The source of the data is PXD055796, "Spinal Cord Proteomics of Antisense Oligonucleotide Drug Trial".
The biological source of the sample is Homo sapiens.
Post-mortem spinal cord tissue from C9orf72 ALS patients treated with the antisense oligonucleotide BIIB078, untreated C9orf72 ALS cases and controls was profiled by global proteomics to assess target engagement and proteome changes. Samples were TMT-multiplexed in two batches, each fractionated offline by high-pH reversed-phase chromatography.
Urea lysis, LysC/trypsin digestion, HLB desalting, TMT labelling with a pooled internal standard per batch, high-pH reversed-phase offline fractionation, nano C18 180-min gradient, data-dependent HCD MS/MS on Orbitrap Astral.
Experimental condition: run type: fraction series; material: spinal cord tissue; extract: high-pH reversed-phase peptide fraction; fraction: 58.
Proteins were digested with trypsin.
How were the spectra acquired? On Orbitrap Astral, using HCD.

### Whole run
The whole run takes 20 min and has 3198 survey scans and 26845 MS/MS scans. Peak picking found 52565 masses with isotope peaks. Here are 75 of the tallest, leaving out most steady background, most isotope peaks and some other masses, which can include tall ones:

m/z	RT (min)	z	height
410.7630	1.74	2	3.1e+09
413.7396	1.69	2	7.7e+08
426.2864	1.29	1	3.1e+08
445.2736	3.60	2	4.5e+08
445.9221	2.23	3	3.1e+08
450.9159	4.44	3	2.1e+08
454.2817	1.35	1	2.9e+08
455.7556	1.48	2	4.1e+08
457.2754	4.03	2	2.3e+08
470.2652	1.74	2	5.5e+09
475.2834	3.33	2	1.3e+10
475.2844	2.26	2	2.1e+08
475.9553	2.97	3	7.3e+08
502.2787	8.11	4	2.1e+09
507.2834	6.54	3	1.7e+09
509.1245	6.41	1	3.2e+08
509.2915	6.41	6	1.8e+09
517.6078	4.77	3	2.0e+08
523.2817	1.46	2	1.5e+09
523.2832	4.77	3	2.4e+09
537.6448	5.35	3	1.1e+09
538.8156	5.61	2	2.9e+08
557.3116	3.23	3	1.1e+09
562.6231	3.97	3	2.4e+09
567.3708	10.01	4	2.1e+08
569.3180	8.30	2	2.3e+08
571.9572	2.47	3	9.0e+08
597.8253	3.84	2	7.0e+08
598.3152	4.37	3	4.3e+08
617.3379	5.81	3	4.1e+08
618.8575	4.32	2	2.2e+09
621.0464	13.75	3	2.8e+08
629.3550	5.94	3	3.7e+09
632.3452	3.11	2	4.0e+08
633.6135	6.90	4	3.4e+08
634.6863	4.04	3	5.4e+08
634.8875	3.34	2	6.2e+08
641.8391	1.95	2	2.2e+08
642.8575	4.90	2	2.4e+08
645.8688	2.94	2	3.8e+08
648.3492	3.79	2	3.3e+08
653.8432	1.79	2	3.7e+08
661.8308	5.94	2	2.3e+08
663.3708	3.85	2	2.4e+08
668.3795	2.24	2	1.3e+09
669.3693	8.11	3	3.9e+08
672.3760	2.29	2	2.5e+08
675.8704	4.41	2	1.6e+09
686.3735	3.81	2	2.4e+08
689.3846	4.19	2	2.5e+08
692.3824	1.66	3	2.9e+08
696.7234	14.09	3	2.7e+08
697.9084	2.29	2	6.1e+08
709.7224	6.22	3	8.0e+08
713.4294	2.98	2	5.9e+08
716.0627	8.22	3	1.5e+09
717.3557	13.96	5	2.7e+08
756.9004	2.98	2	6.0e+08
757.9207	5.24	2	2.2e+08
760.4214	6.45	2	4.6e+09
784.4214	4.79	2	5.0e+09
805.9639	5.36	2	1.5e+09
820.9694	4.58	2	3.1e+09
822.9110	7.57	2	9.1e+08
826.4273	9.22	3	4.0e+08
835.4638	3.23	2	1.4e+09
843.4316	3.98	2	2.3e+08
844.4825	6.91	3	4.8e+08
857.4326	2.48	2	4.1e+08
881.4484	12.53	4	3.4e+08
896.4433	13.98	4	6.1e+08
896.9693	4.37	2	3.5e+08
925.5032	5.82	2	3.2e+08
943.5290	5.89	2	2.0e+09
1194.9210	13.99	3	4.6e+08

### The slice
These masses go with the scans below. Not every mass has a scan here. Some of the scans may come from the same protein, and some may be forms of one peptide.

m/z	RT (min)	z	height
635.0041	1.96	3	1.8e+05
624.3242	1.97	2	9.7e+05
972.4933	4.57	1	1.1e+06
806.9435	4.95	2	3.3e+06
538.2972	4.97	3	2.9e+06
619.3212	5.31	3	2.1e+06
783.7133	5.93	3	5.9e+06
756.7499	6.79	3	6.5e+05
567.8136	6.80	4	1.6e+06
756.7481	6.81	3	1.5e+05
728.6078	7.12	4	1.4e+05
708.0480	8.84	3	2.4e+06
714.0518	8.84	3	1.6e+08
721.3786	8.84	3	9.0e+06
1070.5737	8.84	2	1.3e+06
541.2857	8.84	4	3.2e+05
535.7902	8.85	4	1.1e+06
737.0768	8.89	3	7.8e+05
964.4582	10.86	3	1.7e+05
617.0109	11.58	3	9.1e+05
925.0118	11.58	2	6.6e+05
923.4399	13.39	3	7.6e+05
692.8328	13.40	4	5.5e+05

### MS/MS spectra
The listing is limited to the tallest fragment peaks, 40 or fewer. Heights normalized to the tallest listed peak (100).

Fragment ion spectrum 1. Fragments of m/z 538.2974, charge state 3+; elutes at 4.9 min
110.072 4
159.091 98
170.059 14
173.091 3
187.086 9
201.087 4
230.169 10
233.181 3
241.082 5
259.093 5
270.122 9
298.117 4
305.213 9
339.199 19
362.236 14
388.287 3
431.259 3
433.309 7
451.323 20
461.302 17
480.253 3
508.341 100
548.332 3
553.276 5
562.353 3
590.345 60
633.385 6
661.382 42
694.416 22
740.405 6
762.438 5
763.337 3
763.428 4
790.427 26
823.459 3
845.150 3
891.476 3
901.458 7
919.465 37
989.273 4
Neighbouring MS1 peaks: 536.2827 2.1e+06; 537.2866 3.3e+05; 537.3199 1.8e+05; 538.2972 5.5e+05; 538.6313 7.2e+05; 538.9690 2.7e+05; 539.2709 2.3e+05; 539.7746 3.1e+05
Fragment annotation: {"y2+": 508.34, "imm. W": 159.09, "b3+": 590.35, "b4+": 661.38, "b6+": 919.47, "b5+": 790.43, "y3+": 694.42, "y1+": 451.32, "y3-NH3++": 339.20, "b2+": 461.30, "b1+": 362.24, "intact tag": 305.21, "a2+": 433.31, "b6-H2O+": 901.46, "a4+": 633.39, "internal-EE-H2O": 241.08, "internal-EE": 259.09, "internal-EA": 201.09, "y4+": 823.46, "a6+": 891.48, "a3+": 562.35, "internal-EA-CO": 173.09}
Interpretation: [TMTpro]-GVEAEEWGK[TMTpro]
Estimated confidence: secure, 99%
Lower-ranked matches: nothing close
Protein: Dynamin-1-like protein (DNM1L, O00429)

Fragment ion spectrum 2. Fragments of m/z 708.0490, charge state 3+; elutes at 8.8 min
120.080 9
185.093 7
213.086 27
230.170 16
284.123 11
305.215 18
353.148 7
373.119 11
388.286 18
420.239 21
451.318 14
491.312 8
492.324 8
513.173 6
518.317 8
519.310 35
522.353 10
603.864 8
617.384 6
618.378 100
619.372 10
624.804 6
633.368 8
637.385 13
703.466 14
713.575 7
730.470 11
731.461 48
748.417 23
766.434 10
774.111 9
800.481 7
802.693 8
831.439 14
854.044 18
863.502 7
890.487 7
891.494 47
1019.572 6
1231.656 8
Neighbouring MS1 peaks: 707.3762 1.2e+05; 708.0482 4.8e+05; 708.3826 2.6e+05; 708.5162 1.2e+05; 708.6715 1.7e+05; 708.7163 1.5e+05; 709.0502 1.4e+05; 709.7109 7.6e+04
Fragment annotation: {"b3+": 618.38, "b4+": 731.46, "b5+": 891.49, "b2+": 519.31, "internal-PD": 213.09, "y4-H2O+": 748.42, "b1+": 420.24, "intact tag": 305.22, "y1+": 451.32, "a4+": 703.47, "y3+": 637.39, "internal-PDA": 284.12, "internal-C[Carbamidomethyl]PD": 373.12, "y3-H2O+": 619.37, "y2+": 522.35, "y4+": 766.43, "a2+": 491.31, "y9+": 1231.66, "internal-PD-CO": 185.09, "internal-PDAS[Dehydrated]": 353.15, "a5+": 863.50, "y7+": 1019.57}
Interpretation: [TMTpro]-DVVIC[Carbamidomethyl]PDAS[Dehydrated]LEDAK[TMTpro]
Estimated confidence: uncertain, 60%
Lower-ranked matches: [TMTpro]-DVVIC[Carbamidomethyl]PDASLE[Dehydrated]DAK[TMTpro] (outside chance, 15%); [TMTpro]-DVVIC[Carbamidomethyl]PD[Dehydrated]ASLEDAK[TMTpro] (outside chance, 10%)
Protein: Parkinson disease protein 7 (PARK7, Q99497)

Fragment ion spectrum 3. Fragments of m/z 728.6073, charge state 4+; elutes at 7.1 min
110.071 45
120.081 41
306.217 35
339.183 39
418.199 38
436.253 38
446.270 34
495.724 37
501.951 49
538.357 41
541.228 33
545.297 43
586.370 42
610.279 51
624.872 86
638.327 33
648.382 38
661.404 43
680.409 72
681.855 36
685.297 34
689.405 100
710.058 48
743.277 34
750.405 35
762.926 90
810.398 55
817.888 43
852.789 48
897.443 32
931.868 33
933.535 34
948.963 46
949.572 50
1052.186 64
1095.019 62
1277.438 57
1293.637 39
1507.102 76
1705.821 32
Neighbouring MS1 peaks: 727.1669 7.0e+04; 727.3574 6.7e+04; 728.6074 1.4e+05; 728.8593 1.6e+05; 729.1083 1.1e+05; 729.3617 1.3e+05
Fragment annotation: {"y6++": 689.41, "y7++": 762.93, "y5++": 624.87, "y13++": 1095.02, "b5+": 810.40, "imm. F": 120.08, "b1+": 436.25, "b6+": 897.44}
Interpretation: [TMTpro]-MADTSSMDEDFESDYK[TMTpro]K[TMTpro]
Estimated confidence: probable, 90%
Lower-ranked matches: nothing close
Protein: Ubiquitin carboxyl-terminal hydrolase 32 (USP32, Q8NFA0)

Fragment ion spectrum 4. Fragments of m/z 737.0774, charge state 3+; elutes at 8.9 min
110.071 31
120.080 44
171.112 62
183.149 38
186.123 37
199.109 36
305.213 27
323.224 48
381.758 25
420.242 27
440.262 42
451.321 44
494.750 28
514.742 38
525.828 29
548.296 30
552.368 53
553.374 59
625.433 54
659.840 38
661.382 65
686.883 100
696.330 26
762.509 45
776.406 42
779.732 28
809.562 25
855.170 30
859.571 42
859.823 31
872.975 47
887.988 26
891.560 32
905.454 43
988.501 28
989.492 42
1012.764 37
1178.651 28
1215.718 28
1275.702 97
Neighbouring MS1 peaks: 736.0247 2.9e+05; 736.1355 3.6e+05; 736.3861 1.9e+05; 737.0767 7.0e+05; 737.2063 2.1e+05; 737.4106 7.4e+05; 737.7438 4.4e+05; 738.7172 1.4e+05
Fragment annotation: {"b3+": 661.38, "y2+": 552.37, "y4+": 762.51, "y1+": 451.32, "b5+": 905.45, "b4+": 776.41, "b6-NH3+": 989.49, "y5+": 891.56, "b2+": 548.30, "b6-H2O+": 988.50, "b1+": 420.24, "intact tag": 305.21, "y4++": 381.76}
Interpretation: [TMTpro]-DQLDETVNVEPLTK[TMTpro]
Estimated confidence: secure, 99%
Lower-ranked matches: nothing close
Protein: Dynactin subunit 1 (DCTN1, Q14203)

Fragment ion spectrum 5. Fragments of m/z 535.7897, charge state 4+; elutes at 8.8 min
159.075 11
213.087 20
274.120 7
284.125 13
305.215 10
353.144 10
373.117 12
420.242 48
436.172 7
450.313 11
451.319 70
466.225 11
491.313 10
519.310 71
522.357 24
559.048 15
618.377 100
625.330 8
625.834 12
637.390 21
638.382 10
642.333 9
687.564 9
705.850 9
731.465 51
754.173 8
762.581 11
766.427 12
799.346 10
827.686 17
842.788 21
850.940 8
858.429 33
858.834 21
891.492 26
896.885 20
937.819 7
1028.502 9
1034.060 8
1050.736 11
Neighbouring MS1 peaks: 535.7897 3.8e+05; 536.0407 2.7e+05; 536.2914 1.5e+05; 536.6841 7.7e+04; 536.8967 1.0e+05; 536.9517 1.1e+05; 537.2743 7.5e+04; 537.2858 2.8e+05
Fragment annotation: {"b3+": 618.38, "b2+": 519.31, "y1+": 451.32, "b4+": 731.47, "b1+": 420.24, "b5+": 891.49, "y2+": 522.36, "y3+": 637.39, "internal-PD": 213.09, "internal-PDA": 284.13, "y4+": 766.43, "y9++ isotope": 625.83, "internal-C[Carbamidomethyl]PD": 373.12, "internal-AS": 159.08, "a2+": 491.31, "intact tag": 305.22, "y9++": 625.33, "internal-IC[Carbamidomethyl]": 274.12}
Interpretation: [TMTpro]-DVVIC[Carbamidomethyl]PDASLEDAK[TMTpro]
Estimated confidence: secure, 99%
Lower-ranked matches: nothing close
Protein: Parkinson disease protein 7 (PARK7, Q99497)

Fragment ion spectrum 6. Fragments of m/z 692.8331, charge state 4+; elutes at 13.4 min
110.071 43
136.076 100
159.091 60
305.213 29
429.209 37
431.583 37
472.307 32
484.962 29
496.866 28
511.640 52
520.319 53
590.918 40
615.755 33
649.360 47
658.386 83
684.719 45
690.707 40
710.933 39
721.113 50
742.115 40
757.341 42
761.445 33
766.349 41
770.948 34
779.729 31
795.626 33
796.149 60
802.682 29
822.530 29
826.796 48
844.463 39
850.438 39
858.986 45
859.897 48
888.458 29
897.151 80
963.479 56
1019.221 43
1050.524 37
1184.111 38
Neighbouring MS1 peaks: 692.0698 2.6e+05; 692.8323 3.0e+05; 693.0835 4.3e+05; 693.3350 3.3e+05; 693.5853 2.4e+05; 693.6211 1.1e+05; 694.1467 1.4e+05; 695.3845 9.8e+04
Fragment annotation: {"y5+": 658.39, "imm. W": 159.09, "b6+": 963.48, "a2+": 520.32, "y14++": 859.90, "b3+": 649.36, "y6+": 844.46, "b7+": 1050.52, "internal-WEL": 429.21, "intact tag": 305.21}
Interpretation: [TMTpro]-GWTGQESLSDSDPEMWELLQR
Estimated confidence: probable, 90%
Lower-ranked matches: nothing close
Protein: Serine hydroxymethyltransferase, mitochondrial (SHMT2, P34897)

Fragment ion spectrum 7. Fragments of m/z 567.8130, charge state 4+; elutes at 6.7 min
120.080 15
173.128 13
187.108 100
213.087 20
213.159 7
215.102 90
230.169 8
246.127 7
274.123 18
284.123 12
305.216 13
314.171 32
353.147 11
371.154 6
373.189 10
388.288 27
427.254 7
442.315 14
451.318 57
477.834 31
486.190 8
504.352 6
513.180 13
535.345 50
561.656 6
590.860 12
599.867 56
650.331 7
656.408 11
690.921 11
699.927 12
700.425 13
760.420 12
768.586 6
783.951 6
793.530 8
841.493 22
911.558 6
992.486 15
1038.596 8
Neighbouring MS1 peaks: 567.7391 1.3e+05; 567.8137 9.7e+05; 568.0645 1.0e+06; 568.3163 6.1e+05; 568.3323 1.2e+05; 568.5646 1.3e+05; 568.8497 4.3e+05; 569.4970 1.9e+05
Fragment annotation: {"a2+": 187.11, "b2+": 215.10, "y1+": 451.32, "y5++": 599.87, "y4++": 535.35, "b3+": 314.17, "y3++": 477.83, "internal-PD": 213.09, "internal-IC[Carbamidomethyl]": 274.12, "y2++": 442.32, "y7++ isotope": 700.43, "intact tag": 305.22, "y7++": 699.93, "y5-H2O++": 590.86, "internal-PDA": 284.12, "y7-H2O++": 690.92, "y6++": 656.41, "internal-VIC[Carbamidomethyl]": 373.19, "internal-VI": 213.16, "internal-IC[Carbamidomethyl]-CO": 246.13, "b4+": 427.25, "y9-H2O++": 783.95, "internal-PDAS": 371.15}
Interpretation: DVVIC[Carbamidomethyl]PDASLEDAK[TMTpro]K[TMTpro]
Estimated confidence: secure, 99%
Lower-ranked matches: nothing close
Protein: Parkinson disease protein 7 (PARK7, Q99497)

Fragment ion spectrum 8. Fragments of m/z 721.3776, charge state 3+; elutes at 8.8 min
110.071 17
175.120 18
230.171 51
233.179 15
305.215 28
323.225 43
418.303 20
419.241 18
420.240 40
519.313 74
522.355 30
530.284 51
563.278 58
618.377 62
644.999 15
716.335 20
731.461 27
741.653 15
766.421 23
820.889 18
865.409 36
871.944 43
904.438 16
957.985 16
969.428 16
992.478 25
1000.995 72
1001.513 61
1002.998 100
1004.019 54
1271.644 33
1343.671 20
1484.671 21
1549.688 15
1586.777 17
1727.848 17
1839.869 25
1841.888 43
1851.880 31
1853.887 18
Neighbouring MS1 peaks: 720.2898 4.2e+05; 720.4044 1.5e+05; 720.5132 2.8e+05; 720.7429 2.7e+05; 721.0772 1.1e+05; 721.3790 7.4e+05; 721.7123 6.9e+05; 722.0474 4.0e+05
Against scan 5, the neutral mass is about 21.98 Da heavier. Recurring here: scan 5's b1+, b2+, b3+, b4+, y2+ and y4+.
Fragment annotation: {"b2+": 519.31, "b3+": 618.38, "y13++": 871.94, "b1+": 420.24, "y9+": 1271.64, "y2+": 522.36, "intact tag": 305.22, "b4+": 731.46, "y4+": 766.42, "y10++": 716.34}
Interpretation: [TMTpro]-DVVIC[Carbamidomethyl]PDASLEDAK[TMTpro] plus a sodium ion in place of a proton (+21.982 Da), site not determined
Estimated confidence: probable, 90%
Lower-ranked matches: nothing close
Protein: Parkinson disease protein 7 (PARK7, Q99497)

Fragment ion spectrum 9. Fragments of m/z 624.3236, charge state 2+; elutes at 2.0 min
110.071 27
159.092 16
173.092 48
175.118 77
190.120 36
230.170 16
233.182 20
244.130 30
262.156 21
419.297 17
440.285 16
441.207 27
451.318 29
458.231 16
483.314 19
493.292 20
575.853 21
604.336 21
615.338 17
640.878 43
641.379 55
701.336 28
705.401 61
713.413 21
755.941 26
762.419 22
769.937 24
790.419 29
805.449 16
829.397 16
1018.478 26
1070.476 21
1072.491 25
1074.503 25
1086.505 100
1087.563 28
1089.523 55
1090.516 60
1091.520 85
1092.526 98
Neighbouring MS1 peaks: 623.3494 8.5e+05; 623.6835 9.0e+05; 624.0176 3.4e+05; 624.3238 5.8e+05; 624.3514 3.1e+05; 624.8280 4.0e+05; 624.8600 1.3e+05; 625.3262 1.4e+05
Fragment annotation: {"y1+": 175.12, "b5+": 790.42, "y6+": 701.34, "y4-NH3+": 441.21, "a5+": 762.42, "b4+": 604.34, "y4+": 458.23, "y8+": 829.40, "imm. W": 159.09}
Interpretation: [TMTpro]-NGAGWGPER
Estimated confidence: secure, 99%
Lower-ranked matches: nothing close
Protein: Integrin beta-4 (ITGB4, P16144)

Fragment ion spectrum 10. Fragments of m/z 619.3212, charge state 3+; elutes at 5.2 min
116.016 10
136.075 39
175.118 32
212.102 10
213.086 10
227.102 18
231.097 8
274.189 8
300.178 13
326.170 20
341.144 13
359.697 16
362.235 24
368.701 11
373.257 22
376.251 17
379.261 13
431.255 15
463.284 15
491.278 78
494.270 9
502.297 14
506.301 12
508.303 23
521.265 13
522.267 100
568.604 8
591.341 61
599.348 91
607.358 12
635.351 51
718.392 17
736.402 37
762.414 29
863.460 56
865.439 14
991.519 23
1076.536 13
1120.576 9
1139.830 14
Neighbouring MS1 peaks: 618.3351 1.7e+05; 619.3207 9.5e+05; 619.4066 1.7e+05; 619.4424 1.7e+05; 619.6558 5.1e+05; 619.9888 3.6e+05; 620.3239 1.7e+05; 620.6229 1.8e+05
Fragment annotation: {"b2+": 522.27, "y5+": 599.35, "y7+": 863.46, "b3+": 635.35, "imm. Y": 136.08, "b4+": 736.40, "y1+": 175.12, "y6+": 762.41, "b1+": 362.24, "y8+": 991.52, "y3+": 373.26, "internal-PEV": 326.17, "internal-PE": 227.10, "b4-H2O+": 718.39, "b5+": 865.44, "y4+": 502.30, "b7-H2O+": 1076.54, "y5++": 300.18, "a3+": 607.36, "internal-TE-H2O": 213.09, "a2+": 494.27, "y2+": 274.19, "internal-TE": 231.10}
Interpretation: [TMTpro]-GC[Carbamidomethyl]LTEQTYPEVVR
Estimated confidence: secure, 99%
Lower-ranked matches: nothing close
Protein: Serine/threonine-protein phosphatase 2A 56 kDa regulatory subunit epsilon isoform (PPP2R5E, Q16537)

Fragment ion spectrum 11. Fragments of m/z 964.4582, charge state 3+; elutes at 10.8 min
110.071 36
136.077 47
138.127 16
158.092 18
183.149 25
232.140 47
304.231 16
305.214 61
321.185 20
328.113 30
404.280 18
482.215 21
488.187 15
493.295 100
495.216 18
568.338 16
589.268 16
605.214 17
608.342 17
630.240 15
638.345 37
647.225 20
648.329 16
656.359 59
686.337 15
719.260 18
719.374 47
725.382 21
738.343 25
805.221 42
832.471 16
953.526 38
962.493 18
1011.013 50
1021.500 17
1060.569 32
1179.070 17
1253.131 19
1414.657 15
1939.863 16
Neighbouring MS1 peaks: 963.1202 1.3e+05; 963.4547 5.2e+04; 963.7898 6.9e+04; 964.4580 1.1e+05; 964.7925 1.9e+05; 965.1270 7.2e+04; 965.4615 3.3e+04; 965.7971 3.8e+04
Fragment annotation: {"b2+": 493.30, "intact tag": 305.21, "b3+": 656.36, "y2+": 232.14, "y7+": 719.37, "imm. Y": 136.08, "b6+": 953.53, "b3-H2O+": 638.35, "y10+": 1060.57, "internal-PDD": 328.11, "b4-H2O+": 725.38, "y1-NH3+": 158.09, "y6+": 648.33}
Interpretation: [TMTpro]-STYSPLPDDYNC[Carbamidomethyl]NVELALTSDGR
Estimated confidence: probable, 90%
Lower-ranked matches: nothing close
Protein: Large ribosomal subunit protein mL42 (MRPL42, Q9Y6G3)

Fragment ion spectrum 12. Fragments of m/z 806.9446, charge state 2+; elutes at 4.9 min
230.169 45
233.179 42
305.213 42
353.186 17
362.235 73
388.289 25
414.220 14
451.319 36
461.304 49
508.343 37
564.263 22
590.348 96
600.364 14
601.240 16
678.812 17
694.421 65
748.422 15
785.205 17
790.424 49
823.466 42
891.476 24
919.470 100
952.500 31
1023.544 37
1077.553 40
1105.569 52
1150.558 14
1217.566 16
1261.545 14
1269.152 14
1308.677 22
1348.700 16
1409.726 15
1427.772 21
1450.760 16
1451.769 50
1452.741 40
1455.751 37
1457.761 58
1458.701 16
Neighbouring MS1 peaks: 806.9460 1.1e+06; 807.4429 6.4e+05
The same neutral mass as scan 1, in a different charge state and at about the same time. Recurring here: scan 1's b2+, b3+, b5+, b6+, y1+, y2+, y3+ and y4+.
Fragment annotation: {"b6+": 919.47, "b3+": 590.35, "b1+": 362.24, "y3+": 694.42, "b2+": 461.30, "b5+": 790.42, "y4+": 823.47, "intact tag": 305.21, "y2+": 508.34, "y6+": 1023.54, "y1+": 451.32, "y5+": 952.50, "a6+": 891.48}
Interpretation: [TMTpro]-GVEAEEWGK[TMTpro]
Estimated confidence: secure, 99%
Lower-ranked matches: nothing close
Protein: Dynamin-1-like protein (DNM1L, O00429)

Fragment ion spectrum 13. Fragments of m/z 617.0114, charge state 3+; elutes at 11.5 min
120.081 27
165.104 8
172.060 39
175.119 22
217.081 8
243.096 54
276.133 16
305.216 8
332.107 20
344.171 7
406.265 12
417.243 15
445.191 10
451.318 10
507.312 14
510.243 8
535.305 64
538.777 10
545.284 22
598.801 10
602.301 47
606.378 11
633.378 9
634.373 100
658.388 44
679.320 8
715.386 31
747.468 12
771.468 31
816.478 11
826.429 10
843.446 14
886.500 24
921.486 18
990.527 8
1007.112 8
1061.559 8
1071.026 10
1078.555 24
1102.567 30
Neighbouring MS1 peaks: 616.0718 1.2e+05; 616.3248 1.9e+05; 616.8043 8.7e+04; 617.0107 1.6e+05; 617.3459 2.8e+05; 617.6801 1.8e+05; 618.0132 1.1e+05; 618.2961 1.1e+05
Fragment annotation: {"b3+": 634.37, "b2+": 535.31, "y5+": 658.39, "y6+": 771.47, "y9+": 1102.57, "y7+": 886.50, "b7+": 1078.56, "y1+": 175.12, "internal-SED": 332.11, "y3+": 417.24, "a2+": 507.31, "b1+": 406.27, "b4+": 747.47, "b5-H2O+": 816.48, "a3+": 606.38, "internal-LSED": 445.19, "internal-SE": 217.08, "intact tag": 305.22}
Interpretation: [TMTpro]-TEVLSEDLLQIER
Estimated confidence: secure, 99%
Lower-ranked matches: nothing close
Protein: Rho GTPase-activating protein 17 (ARHGAP17, Q68EM7)

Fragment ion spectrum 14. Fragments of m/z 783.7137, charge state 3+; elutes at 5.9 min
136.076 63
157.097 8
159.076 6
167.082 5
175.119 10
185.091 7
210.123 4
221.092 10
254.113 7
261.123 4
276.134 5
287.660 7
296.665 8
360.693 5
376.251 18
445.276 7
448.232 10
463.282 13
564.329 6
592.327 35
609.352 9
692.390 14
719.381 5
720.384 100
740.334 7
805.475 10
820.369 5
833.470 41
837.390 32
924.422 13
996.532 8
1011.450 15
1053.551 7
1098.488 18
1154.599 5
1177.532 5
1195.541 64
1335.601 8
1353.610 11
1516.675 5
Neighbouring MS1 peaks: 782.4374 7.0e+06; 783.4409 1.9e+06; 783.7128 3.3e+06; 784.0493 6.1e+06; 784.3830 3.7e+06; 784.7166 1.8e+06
Fragment annotation: {"b4+": 720.38, "y10+": 1195.54, "imm. Y": 136.08, "b5+": 833.47, "b3+": 592.33, "y6+": 837.39, "b1+": 376.25, "y9+": 1098.49, "y8+": 1011.45, "a4+": 692.39, "b2+": 463.28, "y7+": 924.42, "y12+": 1353.61, "a5+": 805.48, "y1+": 175.12, "y3+": 448.23, "internal-YG": 221.09, "b6+": 996.53, "y12-H2O+": 1335.60, "internal-PS-CO": 157.10, "y5+": 740.33, "internal-PS": 185.09, "b2-H2O+": 445.28, "b7+": 1053.55, "internal-GT": 159.08, "a3+": 564.33, "y13+": 1516.68, "y6-NH3+": 820.37, "internal-PS-H2O": 167.08, "b8+": 1154.60, "y10-H2O+": 1177.53, "internal-PY": 261.12}
Interpretation: [TMTpro]-ASEQIYGTPSSSPYEC[Carbamidomethyl]LR
Estimated confidence: secure, 99%
Lower-ranked matches: nothing close
Protein: Dynactin subunit 1 (DCTN1, Q14203)

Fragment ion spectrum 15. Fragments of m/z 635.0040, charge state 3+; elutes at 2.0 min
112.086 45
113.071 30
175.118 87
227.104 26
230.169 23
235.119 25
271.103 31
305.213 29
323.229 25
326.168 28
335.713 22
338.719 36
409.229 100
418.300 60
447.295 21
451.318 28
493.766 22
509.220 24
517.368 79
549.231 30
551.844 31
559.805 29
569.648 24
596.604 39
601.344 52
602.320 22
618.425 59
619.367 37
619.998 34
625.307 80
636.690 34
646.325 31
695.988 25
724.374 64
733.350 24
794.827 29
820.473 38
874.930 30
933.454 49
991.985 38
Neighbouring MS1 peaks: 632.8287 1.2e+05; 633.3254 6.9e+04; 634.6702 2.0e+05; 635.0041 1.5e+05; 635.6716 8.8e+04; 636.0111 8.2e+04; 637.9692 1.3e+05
Fragment annotation: {"y3+": 409.23, "y1+": 175.12, "y5+": 625.31, "b2+": 517.37, "y6+": 724.37, "b1+": 418.30, "b3+": 618.43, "imm. R-NH3": 112.09, "b5+": 820.47, "intact tag": 305.21}
Interpretation: [TMTpro]-IVTDSN[Deamidated]SRVSEPHR selected as M+1
Estimated confidence: probable, 90%
Lower-ranked matches: nothing close
Protein: Rho GTPase-activating protein 17 (ARHGAP17, Q68EM7)

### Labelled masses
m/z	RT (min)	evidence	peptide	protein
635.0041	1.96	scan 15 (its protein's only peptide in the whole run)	[TMTpro]-IVTDSN[Deamidated]SRVSEPHR selected as M+1	ARHGAP17 (rests on one peptide)
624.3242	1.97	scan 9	[TMTpro]-NGAGWGPER	ITGB4
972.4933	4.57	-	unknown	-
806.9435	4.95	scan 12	[TMTpro]-GVEAEEWGK[TMTpro]	DNM1L
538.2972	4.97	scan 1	[TMTpro]-GVEAEEWGK[TMTpro]	DNM1L
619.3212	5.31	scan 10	[TMTpro]-GC[Carbamidomethyl]LTEQTYPEVVR	PPP2R5E
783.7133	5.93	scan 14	[TMTpro]-ASEQIYGTPSSSPYEC[Carbamidomethyl]LR	DCTN1
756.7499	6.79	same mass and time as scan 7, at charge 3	DVVIC[Carbamidomethyl]PDASLEDAK[TMTpro]K[TMTpro]	PARK7
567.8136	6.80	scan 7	DVVIC[Carbamidomethyl]PDASLEDAK[TMTpro]K[TMTpro]	PARK7
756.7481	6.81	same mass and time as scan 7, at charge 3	DVVIC[Carbamidomethyl]PDASLEDAK[TMTpro]K[TMTpro]	PARK7
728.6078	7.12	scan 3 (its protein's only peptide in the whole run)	[TMTpro]-MADTSSMDEDFESDYK[TMTpro]K[TMTpro]	USP32 (rests on one peptide)
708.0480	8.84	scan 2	[TMTpro]-DVVIC[Carbamidomethyl]PDAS[Dehydrated]LEDAK[TMTpro] (site uncertain)	PARK7
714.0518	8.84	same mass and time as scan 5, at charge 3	[TMTpro]-DVVIC[Carbamidomethyl]PDASLEDAK[TMTpro]	PARK7
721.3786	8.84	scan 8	[TMTpro]-DVVIC[Carbamidomethyl]PDASLEDAK[TMTpro] plus a sodium ion in place of a proton (+21.982 Da), site not determined	PARK7
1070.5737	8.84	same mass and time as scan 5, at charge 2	[TMTpro]-DVVIC[Carbamidomethyl]PDASLEDAK[TMTpro]	PARK7
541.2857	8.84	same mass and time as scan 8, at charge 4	[TMTpro]-DVVIC[Carbamidomethyl]PDASLEDAK[TMTpro] and a sodium ion in place of a proton (+21.982 Da), position not fixed by the fragments	PARK7
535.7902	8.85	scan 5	[TMTpro]-DVVIC[Carbamidomethyl]PDASLEDAK[TMTpro]	PARK7
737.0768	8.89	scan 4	[TMTpro]-DQLDETVNVEPLTK[TMTpro]	DCTN1
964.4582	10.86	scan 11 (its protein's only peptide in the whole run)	[TMTpro]-STYSPLPDDYNC[Carbamidomethyl]NVELALTSDGR	MRPL42 (rests on one peptide)
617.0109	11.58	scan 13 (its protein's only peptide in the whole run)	[TMTpro]-TEVLSEDLLQIER	ARHGAP17 (rests on one peptide)
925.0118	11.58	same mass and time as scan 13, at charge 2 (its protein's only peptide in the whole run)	[TMTpro]-TEVLSEDLLQIER	ARHGAP17 (rests on one peptide)
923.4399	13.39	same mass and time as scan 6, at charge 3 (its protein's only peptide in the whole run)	[TMTpro]-GWTGQESLSDSDPEMWELLQR	SHMT2 (rests on one peptide)
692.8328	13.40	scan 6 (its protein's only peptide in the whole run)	[TMTpro]-GWTGQESLSDSDPEMWELLQR	SHMT2 (rests on one peptide)

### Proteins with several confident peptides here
- Scans 2, 5, 7 and 8: 2 peptides of Parkinson disease protein 7 (PARK7, Q99497). These scans cover residues 49-63 of its 189 residues.
- Scans 4 and 14: 2 peptides of Dynactin subunit 1 (DCTN1, Q14203). These scans cover residues 709-722 and 873-890 of its 1278 residues.
- Scans 13 and 15: 2 peptides of Rho GTPase-activating protein 17 (ARHGAP17, Q68EM7). These scans cover residues 22-34 and 836-849 of its 881 residues.